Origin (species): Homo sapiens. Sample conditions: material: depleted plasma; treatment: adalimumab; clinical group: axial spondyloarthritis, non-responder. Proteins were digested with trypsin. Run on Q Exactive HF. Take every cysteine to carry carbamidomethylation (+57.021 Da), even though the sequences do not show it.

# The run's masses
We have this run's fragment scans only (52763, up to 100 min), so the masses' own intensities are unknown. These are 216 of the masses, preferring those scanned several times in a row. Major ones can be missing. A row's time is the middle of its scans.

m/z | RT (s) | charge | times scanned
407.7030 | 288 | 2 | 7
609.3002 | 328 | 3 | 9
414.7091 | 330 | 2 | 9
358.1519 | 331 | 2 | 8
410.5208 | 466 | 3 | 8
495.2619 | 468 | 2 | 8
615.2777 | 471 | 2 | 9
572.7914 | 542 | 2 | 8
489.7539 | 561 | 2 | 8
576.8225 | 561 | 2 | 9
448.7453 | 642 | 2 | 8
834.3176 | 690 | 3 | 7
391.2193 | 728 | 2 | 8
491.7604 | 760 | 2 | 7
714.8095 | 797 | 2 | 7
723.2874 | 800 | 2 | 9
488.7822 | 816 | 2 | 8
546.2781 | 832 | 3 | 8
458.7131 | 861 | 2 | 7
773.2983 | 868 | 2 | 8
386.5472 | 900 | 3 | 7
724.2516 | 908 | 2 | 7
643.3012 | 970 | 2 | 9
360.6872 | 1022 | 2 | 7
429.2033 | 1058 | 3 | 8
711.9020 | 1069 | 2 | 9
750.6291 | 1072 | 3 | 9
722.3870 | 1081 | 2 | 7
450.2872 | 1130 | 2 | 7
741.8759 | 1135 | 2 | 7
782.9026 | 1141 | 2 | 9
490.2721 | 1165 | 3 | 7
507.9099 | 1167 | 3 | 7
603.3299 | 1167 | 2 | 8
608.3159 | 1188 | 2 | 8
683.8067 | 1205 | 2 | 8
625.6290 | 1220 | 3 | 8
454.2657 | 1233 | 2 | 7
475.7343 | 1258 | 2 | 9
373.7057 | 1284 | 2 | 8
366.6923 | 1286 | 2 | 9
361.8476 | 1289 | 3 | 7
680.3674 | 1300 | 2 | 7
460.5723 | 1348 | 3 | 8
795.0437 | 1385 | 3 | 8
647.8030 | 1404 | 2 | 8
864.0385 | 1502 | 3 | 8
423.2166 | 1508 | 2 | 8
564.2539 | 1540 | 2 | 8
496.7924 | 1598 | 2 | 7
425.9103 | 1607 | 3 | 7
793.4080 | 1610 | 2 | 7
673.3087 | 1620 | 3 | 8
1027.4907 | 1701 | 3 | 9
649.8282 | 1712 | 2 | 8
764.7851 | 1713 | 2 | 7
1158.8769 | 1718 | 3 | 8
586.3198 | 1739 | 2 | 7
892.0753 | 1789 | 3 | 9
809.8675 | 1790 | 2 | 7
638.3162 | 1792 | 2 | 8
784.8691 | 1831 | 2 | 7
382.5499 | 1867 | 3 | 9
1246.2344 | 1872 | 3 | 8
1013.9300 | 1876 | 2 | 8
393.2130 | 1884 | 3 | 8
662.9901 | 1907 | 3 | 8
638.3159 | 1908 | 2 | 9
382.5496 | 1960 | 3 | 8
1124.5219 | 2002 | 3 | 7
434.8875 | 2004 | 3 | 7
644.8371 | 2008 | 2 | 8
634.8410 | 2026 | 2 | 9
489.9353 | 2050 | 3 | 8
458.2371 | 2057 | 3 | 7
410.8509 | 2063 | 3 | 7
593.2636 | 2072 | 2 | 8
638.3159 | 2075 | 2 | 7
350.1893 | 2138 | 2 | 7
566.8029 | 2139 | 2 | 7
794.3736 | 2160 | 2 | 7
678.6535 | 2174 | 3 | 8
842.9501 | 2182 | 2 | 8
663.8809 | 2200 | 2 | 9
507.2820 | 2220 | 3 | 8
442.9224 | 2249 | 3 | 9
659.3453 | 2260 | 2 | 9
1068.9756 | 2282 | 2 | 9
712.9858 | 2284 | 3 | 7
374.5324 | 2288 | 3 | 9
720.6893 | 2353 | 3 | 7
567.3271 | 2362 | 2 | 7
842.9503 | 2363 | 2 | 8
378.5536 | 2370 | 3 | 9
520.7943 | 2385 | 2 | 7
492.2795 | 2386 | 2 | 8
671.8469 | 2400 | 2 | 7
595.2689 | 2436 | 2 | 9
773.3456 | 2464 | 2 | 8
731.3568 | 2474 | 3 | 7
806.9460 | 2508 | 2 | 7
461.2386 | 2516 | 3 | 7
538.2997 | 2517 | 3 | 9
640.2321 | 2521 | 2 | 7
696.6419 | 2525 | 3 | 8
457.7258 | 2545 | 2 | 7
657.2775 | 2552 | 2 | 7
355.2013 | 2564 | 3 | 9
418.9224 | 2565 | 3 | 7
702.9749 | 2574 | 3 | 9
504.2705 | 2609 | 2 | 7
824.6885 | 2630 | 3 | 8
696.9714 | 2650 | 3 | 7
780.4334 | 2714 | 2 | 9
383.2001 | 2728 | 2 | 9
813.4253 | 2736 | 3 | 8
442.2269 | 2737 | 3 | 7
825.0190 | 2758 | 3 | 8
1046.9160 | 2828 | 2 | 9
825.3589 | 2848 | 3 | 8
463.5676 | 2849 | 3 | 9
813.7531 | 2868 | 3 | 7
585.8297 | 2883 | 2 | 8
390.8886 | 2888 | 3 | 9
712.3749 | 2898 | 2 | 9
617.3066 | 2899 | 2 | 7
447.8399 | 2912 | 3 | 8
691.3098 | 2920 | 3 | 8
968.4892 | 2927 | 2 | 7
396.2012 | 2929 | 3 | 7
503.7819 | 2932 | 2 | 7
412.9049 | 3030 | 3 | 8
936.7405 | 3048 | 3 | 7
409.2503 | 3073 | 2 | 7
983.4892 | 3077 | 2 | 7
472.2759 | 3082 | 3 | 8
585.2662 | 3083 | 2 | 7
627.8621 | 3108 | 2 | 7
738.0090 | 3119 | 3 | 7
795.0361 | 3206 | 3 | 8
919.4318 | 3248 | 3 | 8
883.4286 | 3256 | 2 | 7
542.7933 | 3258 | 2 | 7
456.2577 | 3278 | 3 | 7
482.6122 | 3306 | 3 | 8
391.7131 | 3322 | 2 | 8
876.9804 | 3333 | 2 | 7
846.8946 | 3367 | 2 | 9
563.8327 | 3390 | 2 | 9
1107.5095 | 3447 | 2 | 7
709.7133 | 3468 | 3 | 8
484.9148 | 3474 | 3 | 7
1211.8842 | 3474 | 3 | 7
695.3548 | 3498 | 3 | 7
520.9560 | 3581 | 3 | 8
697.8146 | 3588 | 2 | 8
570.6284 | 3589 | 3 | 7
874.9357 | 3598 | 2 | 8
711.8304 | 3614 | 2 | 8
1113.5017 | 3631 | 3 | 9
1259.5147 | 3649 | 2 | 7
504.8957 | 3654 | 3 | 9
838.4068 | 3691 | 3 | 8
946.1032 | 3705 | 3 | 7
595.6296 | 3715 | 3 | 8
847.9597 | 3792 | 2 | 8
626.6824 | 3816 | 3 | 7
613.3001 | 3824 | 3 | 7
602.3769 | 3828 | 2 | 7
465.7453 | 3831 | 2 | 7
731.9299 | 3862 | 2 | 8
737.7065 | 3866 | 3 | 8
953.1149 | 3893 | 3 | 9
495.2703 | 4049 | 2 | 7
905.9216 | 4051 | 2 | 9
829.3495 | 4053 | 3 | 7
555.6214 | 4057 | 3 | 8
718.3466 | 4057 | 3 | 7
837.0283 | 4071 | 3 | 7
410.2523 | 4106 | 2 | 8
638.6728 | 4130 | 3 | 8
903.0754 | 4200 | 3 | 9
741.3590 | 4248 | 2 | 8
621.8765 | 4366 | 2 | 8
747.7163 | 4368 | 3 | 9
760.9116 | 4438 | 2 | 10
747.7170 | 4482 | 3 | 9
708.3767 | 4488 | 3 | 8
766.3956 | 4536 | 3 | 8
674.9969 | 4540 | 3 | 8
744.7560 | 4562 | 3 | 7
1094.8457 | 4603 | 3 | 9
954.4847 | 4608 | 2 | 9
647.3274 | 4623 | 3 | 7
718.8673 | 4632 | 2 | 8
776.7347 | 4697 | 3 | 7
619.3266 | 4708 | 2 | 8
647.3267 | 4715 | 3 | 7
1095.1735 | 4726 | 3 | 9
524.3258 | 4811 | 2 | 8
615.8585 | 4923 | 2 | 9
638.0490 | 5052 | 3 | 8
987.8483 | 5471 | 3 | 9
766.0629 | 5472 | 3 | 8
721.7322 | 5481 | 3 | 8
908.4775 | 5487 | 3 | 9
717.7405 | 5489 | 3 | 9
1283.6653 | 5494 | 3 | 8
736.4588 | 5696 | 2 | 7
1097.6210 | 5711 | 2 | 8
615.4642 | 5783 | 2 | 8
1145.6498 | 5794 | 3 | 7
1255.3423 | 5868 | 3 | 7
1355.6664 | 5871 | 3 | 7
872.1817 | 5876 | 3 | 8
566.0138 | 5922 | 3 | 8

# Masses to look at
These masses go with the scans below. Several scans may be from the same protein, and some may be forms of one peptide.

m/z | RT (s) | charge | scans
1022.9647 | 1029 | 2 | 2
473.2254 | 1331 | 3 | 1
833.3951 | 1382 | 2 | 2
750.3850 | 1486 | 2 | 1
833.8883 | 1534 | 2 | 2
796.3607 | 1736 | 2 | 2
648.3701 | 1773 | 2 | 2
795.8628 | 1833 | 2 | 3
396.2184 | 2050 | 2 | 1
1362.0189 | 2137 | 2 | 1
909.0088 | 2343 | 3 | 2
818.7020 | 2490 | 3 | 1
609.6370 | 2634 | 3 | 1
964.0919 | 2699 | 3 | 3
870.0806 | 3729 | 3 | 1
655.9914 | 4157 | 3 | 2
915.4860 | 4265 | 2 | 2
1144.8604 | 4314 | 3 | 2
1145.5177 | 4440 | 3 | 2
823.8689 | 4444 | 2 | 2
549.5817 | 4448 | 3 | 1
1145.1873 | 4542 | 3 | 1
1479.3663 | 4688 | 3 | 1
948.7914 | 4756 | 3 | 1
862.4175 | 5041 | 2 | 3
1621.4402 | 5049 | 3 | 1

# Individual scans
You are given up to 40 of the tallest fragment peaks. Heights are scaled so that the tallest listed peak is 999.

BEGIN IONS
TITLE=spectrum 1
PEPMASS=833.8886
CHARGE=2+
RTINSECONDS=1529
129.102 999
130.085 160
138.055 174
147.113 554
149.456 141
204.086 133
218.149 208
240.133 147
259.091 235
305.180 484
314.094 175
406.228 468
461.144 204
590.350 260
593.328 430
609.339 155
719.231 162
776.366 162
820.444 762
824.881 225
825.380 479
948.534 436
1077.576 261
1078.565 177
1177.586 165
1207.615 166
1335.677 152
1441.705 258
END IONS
Assigned peaks:
  147.113 y1+
  218.149 y2+
  305.180 y3+
  406.228 y4+
  590.350 y6+
  820.444 y8+
  948.534 y9+
  1077.576 y10+
  1335.677 y12+
  776.366 y14++
  461.144 b4+
  719.231 b6+
  129.102 y1-H2O+
  130.085 y1-NH3+
  314.094 b3-H2O+
  824.881 parent-H2O++
  825.380 parent-NH3++
  259.091 internal Q(+0.98)E
Leading candidate: DSQ(+0.98)EEEKTEALTSAK
ID confidence: 0.95
Protein: Gelsolin (GSN, P06396)

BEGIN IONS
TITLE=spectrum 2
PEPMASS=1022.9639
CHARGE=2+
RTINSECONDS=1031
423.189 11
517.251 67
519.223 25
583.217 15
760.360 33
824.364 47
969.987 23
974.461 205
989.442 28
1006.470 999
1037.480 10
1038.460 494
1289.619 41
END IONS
Assigned peaks:
  1006.470 y9+
  1038.460 b8+
  989.442 y9-NH3+
Leading candidate: AWLRCYGMPGM(+15.99)SSLQDR isolated at M+1
ID confidence: 0.40
Also possible: AWLRCYGMP(+15.99)GMSSLQDR isolated at M+1 (prob. 0.20)
Localization is not certain.
Protein: Endonuclease 8-like 1 (NEIL1, Q96FI4), if the peptide is right

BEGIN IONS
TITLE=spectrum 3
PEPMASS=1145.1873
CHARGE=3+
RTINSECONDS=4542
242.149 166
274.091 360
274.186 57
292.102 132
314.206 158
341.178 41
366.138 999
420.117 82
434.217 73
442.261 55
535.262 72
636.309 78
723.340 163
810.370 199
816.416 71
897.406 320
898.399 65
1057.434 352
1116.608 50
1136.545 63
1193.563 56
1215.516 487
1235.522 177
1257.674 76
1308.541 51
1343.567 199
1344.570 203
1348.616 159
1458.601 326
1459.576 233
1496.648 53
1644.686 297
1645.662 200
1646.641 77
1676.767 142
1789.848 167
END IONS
Assigned peaks:
  274.186 y2+
  434.217 y3+
  535.262 y4+
  636.309 y5+
  723.340 y6+
  810.370 y7+
  897.406 y8+
  1057.434 y9+
  1215.516 y11+
  1343.567 y12+
  1458.601 y13+
  1644.686 y14+
  1496.648 y27++
  314.206 b3+
  442.261 b4+
  1257.674 b12+
  1676.767 b16+
  1789.848 b17+
  1136.545 b21-H2O++
  242.149 internal LQ
  341.178 internal PN(+0.98)K
  420.117 internal CSGD
  1344.570 y12+ isotope
Leading candidate: SLLQPN(+0.98)KFGGTICSGDIWDQASCSSSTTCVR
ID confidence: 0.85
Protein: Complement component C8 alpha chain (C8A, P07357)

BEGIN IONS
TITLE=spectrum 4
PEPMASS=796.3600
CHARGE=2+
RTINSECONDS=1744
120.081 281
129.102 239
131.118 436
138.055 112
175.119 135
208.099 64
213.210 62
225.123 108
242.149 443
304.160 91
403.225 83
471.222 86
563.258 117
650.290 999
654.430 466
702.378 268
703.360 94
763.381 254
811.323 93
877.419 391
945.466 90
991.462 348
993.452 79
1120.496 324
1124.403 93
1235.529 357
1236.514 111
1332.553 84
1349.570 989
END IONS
Assigned peaks:
  175.119 y1+
  304.160 y2+
  403.225 y3+
  563.258 y4+
  650.290 y5+
  763.381 y6+
  877.419 y7+
  991.462 y8+
  1120.496 y9+
  1235.529 y10+
  1349.570 y11+
  242.149 b2+
  471.222 b4+
  1332.553 y11-NH3+
  225.123 b2-NH3+
  811.323 b7-NH3+
Leading candidate: LQNN(+0.98)ENNISCVER isolated at M+1
ID confidence: 0.90
Protein: Complement factor H-related protein 1 (CFHR1, Q03591) (or a close relative)

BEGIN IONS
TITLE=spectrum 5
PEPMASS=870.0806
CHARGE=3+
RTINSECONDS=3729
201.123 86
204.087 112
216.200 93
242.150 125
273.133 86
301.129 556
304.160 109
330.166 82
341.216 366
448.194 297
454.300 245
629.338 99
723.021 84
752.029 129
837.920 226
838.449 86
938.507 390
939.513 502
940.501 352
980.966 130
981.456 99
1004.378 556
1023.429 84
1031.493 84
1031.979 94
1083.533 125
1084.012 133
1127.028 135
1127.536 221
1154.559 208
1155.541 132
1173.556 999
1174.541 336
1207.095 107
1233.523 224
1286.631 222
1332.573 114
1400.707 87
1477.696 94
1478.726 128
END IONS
Assigned peaks:
  304.160 y2+
  1004.378 y8+
  1233.523 y10+
  1332.573 y11+
  980.966 y17++
  1031.493 y18++
  1154.559 y20++
  301.129 b2+
  448.194 b3+
  273.133 a2+
Leading candidate: YHFVTPLTSMVVTKPEDN(+0.98)EDER
ID confidence: 0.80
Protein: Inter-alpha-trypsin inhibitor heavy chain H3 (ITIH3, Q06033), if the peptide is right

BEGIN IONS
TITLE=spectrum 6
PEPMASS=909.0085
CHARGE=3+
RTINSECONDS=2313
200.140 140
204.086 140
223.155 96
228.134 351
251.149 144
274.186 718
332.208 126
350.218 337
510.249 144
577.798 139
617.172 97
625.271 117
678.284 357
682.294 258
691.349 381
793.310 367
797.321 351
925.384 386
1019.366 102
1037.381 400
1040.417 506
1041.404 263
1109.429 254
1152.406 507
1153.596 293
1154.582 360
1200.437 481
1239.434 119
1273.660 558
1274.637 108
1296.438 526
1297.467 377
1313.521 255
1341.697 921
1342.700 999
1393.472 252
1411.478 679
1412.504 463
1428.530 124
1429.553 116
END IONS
Assigned peaks:
  274.186 y2+
  678.284 y5+
  793.310 y6+
  1037.381 y8+
  1152.406 y9+
  1239.434 y10+
  1411.478 y12+
  251.149 b2+
  350.218 b3+
  510.249 b4+
  625.271 b5+
  682.294 b6+
  797.321 b7+
  925.384 b8+
  1200.437 b10+
  1313.521 b11+
  1019.366 y8-H2O+
  1393.472 y12-H2O+
  332.208 b3-H2O+
  223.155 a2+
Leading candidate: HLVCN(+0.98)GDQDCLDGSDEDDCEDVR isolated at M+1
ID confidence: 0.90
Protein: Complement component C8 alpha chain (C8A, P07357)

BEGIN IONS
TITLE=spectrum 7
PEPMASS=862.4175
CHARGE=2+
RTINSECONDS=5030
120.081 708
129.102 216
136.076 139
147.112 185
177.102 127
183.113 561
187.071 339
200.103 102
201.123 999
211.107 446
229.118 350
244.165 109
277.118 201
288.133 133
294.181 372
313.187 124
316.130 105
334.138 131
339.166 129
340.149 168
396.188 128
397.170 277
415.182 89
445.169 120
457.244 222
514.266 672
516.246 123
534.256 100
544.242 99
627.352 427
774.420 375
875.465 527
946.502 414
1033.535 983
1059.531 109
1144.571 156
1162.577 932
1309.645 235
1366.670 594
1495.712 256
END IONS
Assigned peaks:
  147.112 y1+
  294.181 y2+
  457.244 y3+
  514.266 y4+
  627.352 y5+
  774.420 y6+
  875.465 y7+
  946.502 y8+
  1033.535 y9+
  1162.577 y10+
  1309.645 y11+
  1366.670 y12+
  1495.712 y13+
  229.118 b2+
  415.182 b4+
  129.102 y1-H2O+
  1144.571 y10-H2O+
  211.107 b2-H2O+
  340.149 b3-H2O+
  397.170 b4-H2O+
  544.242 b5-H2O+
  201.123 a2+
  187.071 internal Q(+0.98)G
  277.118 internal FE
  334.138 internal Q(+0.98)GF
  120.081 Imm-F
  136.076 Imm-Y
Leading candidate: EVQ(+0.98)GFESATFLGYFK
ID confidence: 0.90
Also possible: EVQGFESATFLGYFK isolated at M+1 (prob. 0.10)
The extra dalton could be deamidation or an isotope peak.
Protein: Gelsolin (GSN, P06396)

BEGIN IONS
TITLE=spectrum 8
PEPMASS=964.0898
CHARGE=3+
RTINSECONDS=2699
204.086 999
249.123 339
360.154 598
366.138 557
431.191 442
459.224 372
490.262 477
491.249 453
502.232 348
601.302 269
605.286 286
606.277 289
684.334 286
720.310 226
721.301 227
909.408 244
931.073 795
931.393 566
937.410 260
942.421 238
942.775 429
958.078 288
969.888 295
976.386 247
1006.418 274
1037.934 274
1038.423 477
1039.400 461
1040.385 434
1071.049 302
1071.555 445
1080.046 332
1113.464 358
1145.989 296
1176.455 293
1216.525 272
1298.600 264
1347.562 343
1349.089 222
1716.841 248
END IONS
Assigned peaks:
  490.262 y5+
  605.286 y6+
  720.310 y7+
  1039.400 y10+
  1176.455 y11+
  969.888 y19++
  1038.423 y20++
  1216.525 y24++
  1347.562 y26++
  931.073 y27+++
  459.224 b4+
  601.302 b6+
  1006.418 y20-CH4SO++
  684.334 b7-H2O+
  958.078 parent-H2O+++
  360.154 internal PFD
  431.191 internal PFDA
  502.232 internal PFDAA
Leading candidate: VPFDAATLHTSTAMAAQ(+0.98)HGM(+15.99)DDDGTGQK
ID confidence: 0.75
Protein: Gelsolin (GSN, P06396), if the peptide is right

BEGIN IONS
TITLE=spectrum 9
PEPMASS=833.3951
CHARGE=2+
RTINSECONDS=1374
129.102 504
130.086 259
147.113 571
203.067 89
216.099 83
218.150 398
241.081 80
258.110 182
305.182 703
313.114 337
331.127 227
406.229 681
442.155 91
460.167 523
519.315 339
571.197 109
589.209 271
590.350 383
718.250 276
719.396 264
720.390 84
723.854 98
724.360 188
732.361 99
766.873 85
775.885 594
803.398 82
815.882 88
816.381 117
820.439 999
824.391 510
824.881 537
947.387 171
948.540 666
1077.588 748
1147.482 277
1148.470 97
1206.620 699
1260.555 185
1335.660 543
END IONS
Relative to scan 1, the neutral mass is about 0.99 Da lighter. The peaks in common include scan 1's y2+, y3+, y4+, y6+, y8+, y9+, y10+ and y12+. Moved by the same mass, divided by the ion's charge: that scan's b4+ to 460.167, b6+ to 718.250, y14++ to 775.885.
Assigned peaks:
  147.113 y1+
  218.150 y2+
  305.182 y3+
  406.229 y4+
  519.315 y5+
  590.350 y6+
  719.396 y7+
  820.439 y8+
  948.540 y9+
  1077.588 y10+
  1206.620 y11+
  1335.660 y12+
  732.361 y13++
  775.885 y14++
  203.067 b2+
  331.127 b3+
  460.167 b4+
  589.209 b5+
  718.250 b6+
  947.387 b8+
  1147.482 b10+
  1260.555 b11+
  129.102 y1-H2O+
  130.086 y1-NH3+
  723.854 y13-NH3++
  766.873 y14-H2O++
  313.114 b3-H2O+
  442.155 b4-H2O+
  571.197 b5-H2O+
  824.391 parent-H2O++
  824.881 parent-NH3++
  216.099 internal SQ
  258.110 internal QE
Leading candidate: DSQEEEKTEALTSAK
ID confidence: 0.99
Protein: Gelsolin (GSN, P06396)

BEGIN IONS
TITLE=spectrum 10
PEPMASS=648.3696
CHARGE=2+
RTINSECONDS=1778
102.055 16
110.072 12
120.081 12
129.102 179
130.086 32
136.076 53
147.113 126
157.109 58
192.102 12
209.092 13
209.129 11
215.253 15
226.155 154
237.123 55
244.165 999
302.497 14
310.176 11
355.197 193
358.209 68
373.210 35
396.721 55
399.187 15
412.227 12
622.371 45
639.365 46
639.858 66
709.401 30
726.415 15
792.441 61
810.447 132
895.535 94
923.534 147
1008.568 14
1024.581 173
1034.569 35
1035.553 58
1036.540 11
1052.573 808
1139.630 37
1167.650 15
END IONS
Assigned peaks:
  147.113 y1+
  244.165 y2+
  373.210 y3+
  1139.630 y11+
  412.227 b4+
  622.371 b6+
  709.401 b7+
  355.197 b7++
  810.447 b8+
  923.534 b9+
  1052.573 b10+
  129.102 y1-H2O+
  130.086 y1-NH3+
  226.155 y2-H2O+
  1024.581 y10-H2O+
  792.441 b8-H2O+
  396.721 b8-H2O++
  1034.569 b10-H2O+
  1035.553 b10-NH3+
  895.535 a9+
  639.365 parent-H2O++
  639.858 parent-NH3++
Leading candidate: RPASPISTIQ(+0.98)PK
ID confidence: 0.99
Protein: Complement component C8 gamma chain (C8G, P07360)

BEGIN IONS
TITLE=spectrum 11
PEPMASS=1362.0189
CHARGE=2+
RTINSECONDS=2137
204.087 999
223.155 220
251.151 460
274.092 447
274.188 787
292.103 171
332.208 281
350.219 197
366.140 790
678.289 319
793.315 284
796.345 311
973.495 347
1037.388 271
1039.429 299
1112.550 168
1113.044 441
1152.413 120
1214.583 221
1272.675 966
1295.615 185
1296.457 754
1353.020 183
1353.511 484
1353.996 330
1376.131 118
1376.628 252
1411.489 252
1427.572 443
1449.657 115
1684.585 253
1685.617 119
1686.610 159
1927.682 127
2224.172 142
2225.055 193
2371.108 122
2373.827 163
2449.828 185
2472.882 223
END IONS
Assigned peaks:
  274.188 y2+
  678.289 y5+
  793.315 y6+
  1037.388 y8+
  1152.413 y9+
  1296.457 y11+
  1411.489 y12+
  1927.682 y16+
  2373.827 y20+
  2472.882 y21+
  251.151 b2+
  350.219 b3+
  796.345 b7+
  1039.429 b9+
  1427.572 b12+
  2449.828 b21+
  332.208 b3-H2O+
  223.155 a2+
  1353.020 parent-H2O++
  1353.511 parent-NH3++
Leading candidate: HLVCNGDQDCLDGSDEDDCEDVR
ID confidence: 0.99
Protein: Complement component C8 alpha chain (C8A, P07357)

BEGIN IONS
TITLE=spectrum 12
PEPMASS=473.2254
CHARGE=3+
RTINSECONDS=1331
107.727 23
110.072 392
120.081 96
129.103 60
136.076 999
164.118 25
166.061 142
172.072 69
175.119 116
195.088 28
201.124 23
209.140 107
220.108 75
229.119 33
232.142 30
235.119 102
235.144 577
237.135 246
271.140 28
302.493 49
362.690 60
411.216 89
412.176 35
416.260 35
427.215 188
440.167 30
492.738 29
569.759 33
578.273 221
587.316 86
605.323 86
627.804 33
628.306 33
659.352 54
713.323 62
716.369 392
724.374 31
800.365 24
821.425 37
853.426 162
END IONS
Assigned peaks:
  175.119 y1+
  232.142 y2+
  416.260 y4+
  659.352 y6+
  716.369 y7+
  853.426 y8+
  427.215 y8++
  492.738 y9++
  578.273 y11++
  627.804 y12++
  569.759 y11-NH3++
  235.144 a2+
  172.072 internal GN
  195.088 internal HG
  271.140 internal VGN
  110.072 Imm-H
  136.076 Imm-Y
  628.306 y12++ isotope
Leading candidate: YVGNMHGNEALGR
ID confidence: 0.99
Protein: Carboxypeptidase N catalytic chain (CPN1, P15169)

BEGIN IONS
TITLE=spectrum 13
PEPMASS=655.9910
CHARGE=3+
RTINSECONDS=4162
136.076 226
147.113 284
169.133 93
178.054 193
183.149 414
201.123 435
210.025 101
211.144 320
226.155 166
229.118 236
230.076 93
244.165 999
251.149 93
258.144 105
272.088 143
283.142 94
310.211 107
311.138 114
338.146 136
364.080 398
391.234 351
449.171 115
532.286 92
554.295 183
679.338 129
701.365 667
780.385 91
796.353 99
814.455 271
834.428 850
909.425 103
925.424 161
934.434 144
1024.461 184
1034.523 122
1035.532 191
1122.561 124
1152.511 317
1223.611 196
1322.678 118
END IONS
Assigned peaks:
  147.113 y1+
  244.165 y2+
  391.234 y3+
  554.295 y4+
  701.365 y5+
  814.455 y6+
  229.118 b2+
  679.338 b6+
  780.385 b7+
  909.425 b8+
  1024.461 b9+
  1152.511 b10+
  226.155 y2-H2O+
  925.424 y15-NH3++
  201.123 a2+
  251.149 internal HL
  283.142 internal FY-CO
  311.138 internal FY
  338.146 internal EAH
  136.076 Imm-Y
Leading candidate: VQ(+0.98)EAHLTEDQIFYFPK
ID confidence: 0.98
Protein: Complement component C8 gamma chain (C8G, P07360)

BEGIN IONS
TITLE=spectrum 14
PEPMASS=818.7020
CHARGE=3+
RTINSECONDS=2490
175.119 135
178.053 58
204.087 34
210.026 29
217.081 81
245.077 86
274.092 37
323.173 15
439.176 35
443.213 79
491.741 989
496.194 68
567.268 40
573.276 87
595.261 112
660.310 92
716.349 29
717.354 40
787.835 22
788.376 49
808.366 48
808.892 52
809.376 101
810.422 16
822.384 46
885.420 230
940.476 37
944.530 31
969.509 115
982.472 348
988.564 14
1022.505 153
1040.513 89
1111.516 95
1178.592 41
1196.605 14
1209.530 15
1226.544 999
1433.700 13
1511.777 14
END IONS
Assigned peaks: no ion series assigned
Leading candidate: no confident match

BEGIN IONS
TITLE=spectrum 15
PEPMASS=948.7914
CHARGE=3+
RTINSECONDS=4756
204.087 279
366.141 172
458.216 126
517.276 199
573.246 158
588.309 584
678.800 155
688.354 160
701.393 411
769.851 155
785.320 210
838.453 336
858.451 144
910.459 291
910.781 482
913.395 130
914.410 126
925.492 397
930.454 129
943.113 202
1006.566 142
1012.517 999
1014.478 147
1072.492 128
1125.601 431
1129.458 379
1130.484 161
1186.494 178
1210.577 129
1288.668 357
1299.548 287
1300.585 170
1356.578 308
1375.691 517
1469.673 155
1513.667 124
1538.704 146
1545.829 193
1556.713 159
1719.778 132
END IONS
Assigned peaks:
  517.276 y4+
  588.309 y5+
  701.393 y6+
  838.453 y7+
  925.492 y8+
  1012.517 y9+
  1125.601 y10+
  1288.668 y11+
  1375.691 y12+
  688.354 y12++
  1545.829 y14+
  858.451 y16++
  458.216 b3+
  573.246 b4+
  785.320 b6+
  913.395 b7+
  1129.458 b9+
  1186.494 b10+
  1299.548 b11+
  1356.578 b12+
  678.800 b12++
  1469.673 b13+
  1556.713 b14+
  1719.778 b15+
  1072.492 b19++
  1538.704 b14-H2O+
  769.851 b14-H2O++
  943.113 parent-NH3+++
Leading candidate: N(+0.98)WRDPDQTDGLGLSYLSSHIANVER
ID confidence: 0.90
Protein: Gelsolin (GSN, P06396)

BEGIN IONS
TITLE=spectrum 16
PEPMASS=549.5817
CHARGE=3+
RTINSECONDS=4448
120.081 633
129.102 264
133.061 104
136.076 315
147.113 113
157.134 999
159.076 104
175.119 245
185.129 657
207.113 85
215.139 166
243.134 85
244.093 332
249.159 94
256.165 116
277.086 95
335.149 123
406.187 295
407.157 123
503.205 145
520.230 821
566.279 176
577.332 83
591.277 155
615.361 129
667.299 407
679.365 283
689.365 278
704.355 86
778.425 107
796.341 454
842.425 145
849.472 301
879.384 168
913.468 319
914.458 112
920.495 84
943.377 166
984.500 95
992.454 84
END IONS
Assigned peaks:
  175.119 y1+
  335.149 y2+
  406.187 y3+
  520.230 y4+
  667.299 y5+
  796.341 y6+
  943.377 y7+
  185.129 b2+
  591.277 b5+
  704.355 b6+
  503.205 y4-NH3+
  879.384 y7-CH4SO+
  157.134 a2+
  244.093 internal DQ
  277.086 internal M(+15.99)E
  407.157 internal DQY
  120.081 Imm-F
  136.076 Imm-Y
Leading candidate: ALDQYLM(+15.99)EFNACR
ID confidence: 0.99
Protein: Complement component C8 alpha chain (C8A, P07357)

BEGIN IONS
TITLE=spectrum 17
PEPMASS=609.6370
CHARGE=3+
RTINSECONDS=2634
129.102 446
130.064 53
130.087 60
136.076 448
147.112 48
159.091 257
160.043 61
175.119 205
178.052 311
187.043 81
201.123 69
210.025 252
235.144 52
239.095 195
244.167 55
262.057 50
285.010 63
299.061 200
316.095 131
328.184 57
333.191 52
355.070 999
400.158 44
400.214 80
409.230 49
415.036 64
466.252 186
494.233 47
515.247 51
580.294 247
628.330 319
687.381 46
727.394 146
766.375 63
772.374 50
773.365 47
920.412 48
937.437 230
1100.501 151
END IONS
Assigned peaks:
  175.119 y1+
  409.230 y3+
  466.252 y4+
  580.294 y5+
  766.375 y6+
  937.437 y8+
  1100.501 y9+
  400.214 b4+
  515.247 b5+
  628.330 b6+
  727.394 b7+
  920.412 y8-NH3+
  328.184 internal VDI
  136.076 Imm-Y
  159.091 Imm-W
Leading candidate: DGKVDIVYGNWNGPHR
ID confidence: 0.99
Protein: Cartilage acidic protein 1 (CRTAC1, Q9NQ79)

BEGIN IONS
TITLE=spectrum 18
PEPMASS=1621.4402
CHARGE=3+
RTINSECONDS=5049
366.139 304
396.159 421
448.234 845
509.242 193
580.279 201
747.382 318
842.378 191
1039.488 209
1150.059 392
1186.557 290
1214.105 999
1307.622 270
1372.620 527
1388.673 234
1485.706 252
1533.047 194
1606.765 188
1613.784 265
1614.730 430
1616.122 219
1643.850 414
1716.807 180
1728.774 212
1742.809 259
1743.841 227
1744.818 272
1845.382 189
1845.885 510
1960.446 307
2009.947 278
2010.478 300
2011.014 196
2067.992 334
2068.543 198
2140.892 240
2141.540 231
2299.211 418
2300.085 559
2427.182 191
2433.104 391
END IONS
Assigned peaks: no ion series assigned
Leading candidate: not identified

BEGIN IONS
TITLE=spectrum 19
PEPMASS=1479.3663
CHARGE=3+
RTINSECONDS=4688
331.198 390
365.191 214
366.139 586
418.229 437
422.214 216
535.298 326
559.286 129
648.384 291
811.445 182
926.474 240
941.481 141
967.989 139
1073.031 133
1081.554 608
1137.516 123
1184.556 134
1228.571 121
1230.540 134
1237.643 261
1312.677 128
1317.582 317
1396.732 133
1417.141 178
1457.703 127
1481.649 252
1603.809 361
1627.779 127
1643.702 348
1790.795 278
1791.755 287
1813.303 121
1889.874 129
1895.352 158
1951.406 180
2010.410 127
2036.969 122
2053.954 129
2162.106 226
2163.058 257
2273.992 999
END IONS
Assigned peaks:
  331.198 y3+
  418.229 y4+
  941.481 y8+
  1230.540 y10+
  1317.582 y11+
  1643.702 y13+
  1790.795 y14+
  1889.874 y15+
  2273.992 y19+
  1137.516 y19++
  365.191 b3+
  422.214 b4+
  535.298 b5+
  648.384 b6+
  811.445 b7+
  926.474 b8+
  1184.556 b10+
  1312.677 b11+
  1603.809 b13+
  967.989 b16++
  2162.106 b18+
  1081.554 b18++
  1457.703 b12-H2O+
  1073.031 b18-NH3++
  1951.406 b32-NH3++
  559.286 internal PFSQV
Leading candidate: INHGILYDEEKYKPFSQVPTGEVFYYSCEYNFVSPSK isolated at M+1
ID confidence: 0.75
Also possible: INHGILYDEEKYKPFSQ(+0.98)VPTGEVFYYSCEYNFVSPSK (prob. 0.10)
The extra dalton could be deamidation or an isotope peak.
Protein: Complement factor H-related protein 1 (CFHR1, Q03591) (or a close relative)

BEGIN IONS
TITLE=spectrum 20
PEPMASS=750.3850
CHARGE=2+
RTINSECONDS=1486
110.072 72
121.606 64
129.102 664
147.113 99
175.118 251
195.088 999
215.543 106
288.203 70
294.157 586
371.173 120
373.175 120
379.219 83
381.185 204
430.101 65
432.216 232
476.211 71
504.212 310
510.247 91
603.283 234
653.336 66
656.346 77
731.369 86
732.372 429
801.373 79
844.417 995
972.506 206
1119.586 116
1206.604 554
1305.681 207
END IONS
Assigned peaks:
  175.118 y1+
  432.216 y3+
  844.417 y7+
  972.506 y8+
  1119.586 y9+
  1206.604 y10+
  1305.681 y11+
  653.336 y11++
  195.088 b2+
  294.157 b3+
  381.185 b4+
  656.346 b6+
  510.247 b5-H2O+
  110.072 Imm-H
Leading candidate: GHVSFKPSLDQQ(+0.98)R
ID confidence: 0.50
Also possible: GHVSFKPSLDQ(+0.98)QR (prob. 0.45)
Localization is not certain.
Protein: Inter-alpha-trypsin inhibitor heavy chain H3 (ITIH3, Q06033)

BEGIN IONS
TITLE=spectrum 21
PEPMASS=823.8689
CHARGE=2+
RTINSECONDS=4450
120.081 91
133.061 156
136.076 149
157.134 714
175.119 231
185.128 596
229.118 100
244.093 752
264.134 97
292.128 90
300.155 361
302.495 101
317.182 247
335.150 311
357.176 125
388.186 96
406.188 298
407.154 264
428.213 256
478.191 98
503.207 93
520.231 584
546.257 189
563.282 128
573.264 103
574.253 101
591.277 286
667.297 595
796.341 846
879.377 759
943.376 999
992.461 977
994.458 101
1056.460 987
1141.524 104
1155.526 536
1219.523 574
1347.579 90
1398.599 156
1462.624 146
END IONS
Same neutral mass as scan 16, at another charge and at about the same time. The peaks in common include scan 16's b5+, y1+, y2+, y3+, y4+, y5+, y6+ and y7+.
Assigned peaks:
  175.119 y1+
  335.150 y2+
  406.188 y3+
  520.231 y4+
  667.297 y5+
  796.341 y6+
  943.376 y7+
  1056.460 y8+
  1219.523 y9+
  1347.579 y10+
  185.128 b2+
  300.155 b3+
  428.213 b4+
  591.277 b5+
  503.207 y4-NH3+
  879.377 y7-CH4SO+
  992.461 y8-CH4SO+
  1155.526 y9-CH4SO+
  573.264 b5-H2O+
  574.253 b5-NH3+
  157.134 a2+
  563.282 a5+
  229.118 internal LD
  244.093 internal DQ
  264.134 internal QY-CO
  292.128 internal QY
  357.176 internal LDQ
  407.154 internal DQY
  120.081 Imm-F
  136.076 Imm-Y
Leading candidate: ALDQYLM(+15.99)EFNACR
ID confidence: 0.99
Protein: Complement component C8 alpha chain (C8A, P07357)

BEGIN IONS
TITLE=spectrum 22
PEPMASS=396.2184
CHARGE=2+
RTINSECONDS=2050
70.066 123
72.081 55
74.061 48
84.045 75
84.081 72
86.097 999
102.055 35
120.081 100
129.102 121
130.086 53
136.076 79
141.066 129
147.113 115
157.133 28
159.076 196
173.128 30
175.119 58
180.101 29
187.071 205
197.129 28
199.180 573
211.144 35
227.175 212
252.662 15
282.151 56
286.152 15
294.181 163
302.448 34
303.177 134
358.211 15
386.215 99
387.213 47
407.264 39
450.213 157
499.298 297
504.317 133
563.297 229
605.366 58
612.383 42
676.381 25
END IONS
Assigned peaks:
  147.113 y1+
  294.181 y2+
  407.264 y3+
  504.317 y4+
  252.662 y4++
  605.366 y5+
  187.071 b2+
  129.102 y1-H2O+
  130.086 y1-NH3+
  159.076 a2+
  387.213 parent-H2O++
  211.144 internal PL
  358.211 internal PLF
  70.066 Imm-P
  74.061 Imm-T
  84.045 Imm-E-H2O
  84.081 Imm-K-NH3
  86.097 Imm-L/I
  102.055 Imm-E
  120.081 Imm-F
Leading candidate: GETPLFK
ID confidence: 0.99
Protein: Gelsolin (GSN, P06396) (or a close relative)

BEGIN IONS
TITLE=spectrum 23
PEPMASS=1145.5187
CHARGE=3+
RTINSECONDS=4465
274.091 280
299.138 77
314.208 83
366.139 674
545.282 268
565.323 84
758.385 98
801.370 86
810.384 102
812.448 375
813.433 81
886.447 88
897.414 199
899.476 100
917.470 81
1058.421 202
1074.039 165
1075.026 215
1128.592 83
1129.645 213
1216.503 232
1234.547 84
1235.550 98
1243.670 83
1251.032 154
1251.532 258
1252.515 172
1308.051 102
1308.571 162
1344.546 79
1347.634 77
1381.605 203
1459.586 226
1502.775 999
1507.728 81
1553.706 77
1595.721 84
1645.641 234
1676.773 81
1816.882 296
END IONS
Assigned peaks:
  810.384 y7+
  897.414 y8+
  1344.546 y12+
  1459.586 y13+
  1645.641 y14+
  314.208 b3+
  1216.503 y22-NH3++
  886.447 b17-NH3++
Leading candidate: SLLQPNKFGGTICSGDIWDQ(+0.98)ASCSSSTTCVR isolated at M+1
ID confidence: 0.40
Also possible: SLLQ(+0.98)PNKFGGTICSGDIWDQ(+0.98)ASCSSSTTCVR (prob. 0.10); SLLQPN(+0.98)KFGGTICSGDIWDQ(+0.98)ASCSSSTTCVR (prob. 0.05)
Protein: Complement component C8 alpha chain (C8A, P07357), if the peptide is right

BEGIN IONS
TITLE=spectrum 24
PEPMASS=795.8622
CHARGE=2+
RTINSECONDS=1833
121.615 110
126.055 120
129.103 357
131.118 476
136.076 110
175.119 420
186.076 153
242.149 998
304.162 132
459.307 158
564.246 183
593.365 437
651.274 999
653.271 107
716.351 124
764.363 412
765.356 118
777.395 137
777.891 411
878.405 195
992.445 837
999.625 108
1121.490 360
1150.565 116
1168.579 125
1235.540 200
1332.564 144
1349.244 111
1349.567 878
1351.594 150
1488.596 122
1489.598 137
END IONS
Assigned peaks: no ion series assigned
Leading candidate: no peptide assigned

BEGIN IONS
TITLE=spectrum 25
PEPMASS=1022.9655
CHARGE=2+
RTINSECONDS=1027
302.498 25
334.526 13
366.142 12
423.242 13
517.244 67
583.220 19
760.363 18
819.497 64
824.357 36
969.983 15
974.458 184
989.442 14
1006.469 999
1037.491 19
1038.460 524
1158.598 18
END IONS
Assigned peaks:
  1006.469 y9+
  1038.460 b8+
  989.442 y9-NH3+
Leading candidate: AWLRCYGMPGM(+15.99)SSLQDR isolated at M+1
ID confidence: 0.40
Also possible: AWLRCYGMP(+15.99)GMSSLQDR isolated at M+1 (prob. 0.20)
Localization is not certain.
Protein: Endonuclease 8-like 1 (NEIL1, Q96FI4), if the peptide is right

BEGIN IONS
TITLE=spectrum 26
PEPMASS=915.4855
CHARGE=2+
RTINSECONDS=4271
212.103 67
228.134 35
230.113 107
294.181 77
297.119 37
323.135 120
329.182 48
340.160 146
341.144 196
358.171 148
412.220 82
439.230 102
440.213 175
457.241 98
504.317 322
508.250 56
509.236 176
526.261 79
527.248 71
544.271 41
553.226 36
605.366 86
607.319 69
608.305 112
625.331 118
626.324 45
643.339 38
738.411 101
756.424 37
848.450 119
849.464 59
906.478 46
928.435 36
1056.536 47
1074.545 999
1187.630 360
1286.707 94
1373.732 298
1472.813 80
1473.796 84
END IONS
Compared with scan 22, this peptide measures about 1038.53 Da heavier. Recurring here: scan 22's y2+, y4+ and y5+.
Assigned peaks:
  294.181 y2+
  504.317 y4+
  605.366 y5+
  848.450 y8+
  1074.545 y10+
  1187.630 y11+
  1286.707 y12+
  1373.732 y13+
  230.113 b2+
  358.171 b3+
  457.241 b4+
  544.271 b5+
  643.339 b6+
  756.424 b7+
  1056.536 y10-H2O+
  212.103 b2-H2O+
  340.160 b3-H2O+
  341.144 b3-NH3+
  439.230 b4-H2O+
  440.213 b4-NH3+
  526.261 b5-H2O+
  527.248 b5-NH3+
  625.331 b6-H2O+
  738.411 b7-H2O+
  906.478 parent-H2O++
  228.134 internal QV
  329.182 internal TQV
Leading candidate: QTQVSVLPEGGETPLFK
ID confidence: 0.99
Protein: Gelsolin (GSN, P06396)

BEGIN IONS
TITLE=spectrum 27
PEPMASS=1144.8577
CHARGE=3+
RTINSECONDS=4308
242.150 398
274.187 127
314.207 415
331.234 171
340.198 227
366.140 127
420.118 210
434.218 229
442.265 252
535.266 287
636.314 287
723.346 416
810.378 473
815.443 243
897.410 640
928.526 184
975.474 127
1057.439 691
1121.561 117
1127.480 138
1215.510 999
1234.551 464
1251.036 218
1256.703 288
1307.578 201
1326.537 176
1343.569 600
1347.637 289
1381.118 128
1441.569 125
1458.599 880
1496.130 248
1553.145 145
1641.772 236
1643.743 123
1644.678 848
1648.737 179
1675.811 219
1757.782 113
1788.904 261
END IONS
Compared with scan 3, this peptide measures about 0.99 Da lighter. Recurring here: scan 3's y6+, y7+, y8+, y9+, y11+, y12+, y13+ and y14+. Moved by the same mass: that scan's b12+ to 1256.703, b16+ to 1675.811.
Assigned peaks:
  274.187 y2+
  434.218 y3+
  535.266 y4+
  636.314 y5+
  723.346 y6+
  810.378 y7+
  897.410 y8+
  1057.439 y9+
  1215.510 y11+
  1343.569 y12+
  1458.599 y13+
  1644.678 y14+
  314.207 b3+
  442.265 b4+
  928.526 b8+
  1256.703 b12+
  1675.811 b16+
  1788.904 b17+
  1441.569 y13-NH3+
  242.150 internal LQ
  340.198 internal PNK
  420.118 internal CSGD
Leading candidate: SLLQPNKFGGTICSGDIWDQASCSSSTTCVR
ID confidence: 0.99
Protein: Complement component C8 alpha chain (C8A, P07357)

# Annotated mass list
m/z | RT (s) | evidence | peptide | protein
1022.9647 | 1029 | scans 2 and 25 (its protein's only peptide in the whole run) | AWLRCYGMPGM(+15.99)SSLQDR isolated at M+1 (only a guess) | NEIL1, if the peptide is right (rests on one peptide)
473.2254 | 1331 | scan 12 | YVGNMHGNEALGR | CPN1
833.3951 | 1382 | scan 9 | DSQEEEKTEALTSAK | GSN
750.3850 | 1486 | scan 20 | GHVSFKPSLDQQ(+0.98)R (site uncertain) | ITIH3
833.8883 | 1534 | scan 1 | DSQ(+0.98)EEEKTEALTSAK | GSN
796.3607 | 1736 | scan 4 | LQNN(+0.98)ENNISCVER isolated at M+1 | CFHR1 (or a close relative)
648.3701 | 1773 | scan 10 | RPASPISTIQ(+0.98)PK | C8G
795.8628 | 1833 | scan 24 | unlabelled | -
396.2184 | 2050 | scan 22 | GETPLFK | GSN (or a close relative)
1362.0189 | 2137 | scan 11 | HLVCNGDQDCLDGSDEDDCEDVR | C8A
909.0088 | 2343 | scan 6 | HLVCN(+0.98)GDQDCLDGSDEDDCEDVR isolated at M+1 | C8A
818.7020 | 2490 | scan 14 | unlabelled | -
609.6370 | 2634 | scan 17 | DGKVDIVYGNWNGPHR | CRTAC1
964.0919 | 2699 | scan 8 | VPFDAATLHTSTAMAAQ(+0.98)HGM(+15.99)DDDGTGQK (uncertain) | GSN, if the peptide is right
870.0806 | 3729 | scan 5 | YHFVTPLTSMVVTKPEDN(+0.98)EDER (uncertain) | ITIH3, if the peptide is right
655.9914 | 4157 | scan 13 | VQ(+0.98)EAHLTEDQIFYFPK | C8G
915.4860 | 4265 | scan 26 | QTQVSVLPEGGETPLFK | GSN
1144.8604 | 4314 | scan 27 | SLLQPNKFGGTICSGDIWDQASCSSSTTCVR | C8A
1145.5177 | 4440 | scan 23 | SLLQPNKFGGTICSGDIWDQ(+0.98)ASCSSSTTCVR isolated at M+1 (only a guess) | C8A, if the peptide is right
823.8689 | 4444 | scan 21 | ALDQYLM(+15.99)EFNACR | C8A
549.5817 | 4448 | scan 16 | ALDQYLM(+15.99)EFNACR | C8A
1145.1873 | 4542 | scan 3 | SLLQPN(+0.98)KFGGTICSGDIWDQASCSSSTTCVR | C8A
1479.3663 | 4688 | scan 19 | INHGILYDEEKYKPFSQVPTGEVFYYSCEYNFVSPSK isolated at M+1 (uncertain) | CFHR1 (or a close relative)
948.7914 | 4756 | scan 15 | N(+0.98)WRDPDQTDGLGLSYLSSHIANVER | GSN
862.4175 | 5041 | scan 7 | EVQ(+0.98)GFESATFLGYFK | GSN
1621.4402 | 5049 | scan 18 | unlabelled | -

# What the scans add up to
- Scans 1, 7, 9, 15, 22 and 26: 5 peptides of Gelsolin (GSN, P06396). These scans cover residues 148-162, 374-390, 395-419 and 714-728 of its 782 residues. 1 of the peptides could also come from a close relative. Scan 8 may belong here too.
- Scans 3, 6, 11, 16, 21 and 27: 3 peptides of Complement component C8 alpha chain (C8A, P07357). These scans cover residues 62-92, 112-134 and 486-498 of its 584 residues. Scan 23 may belong here too.
- Scans 4 and 19: 2 peptides of Complement factor H-related protein 1 (CFHR1, Q03591). These scans cover residues 28-64 and 120-132 of its 330 residues. Each could also come from a close relative.
- Scans 10 and 13: 2 peptides of Complement component C8 gamma chain (C8G, P07360). These scans cover residues 28-39 and 169-184 of its 202 residues.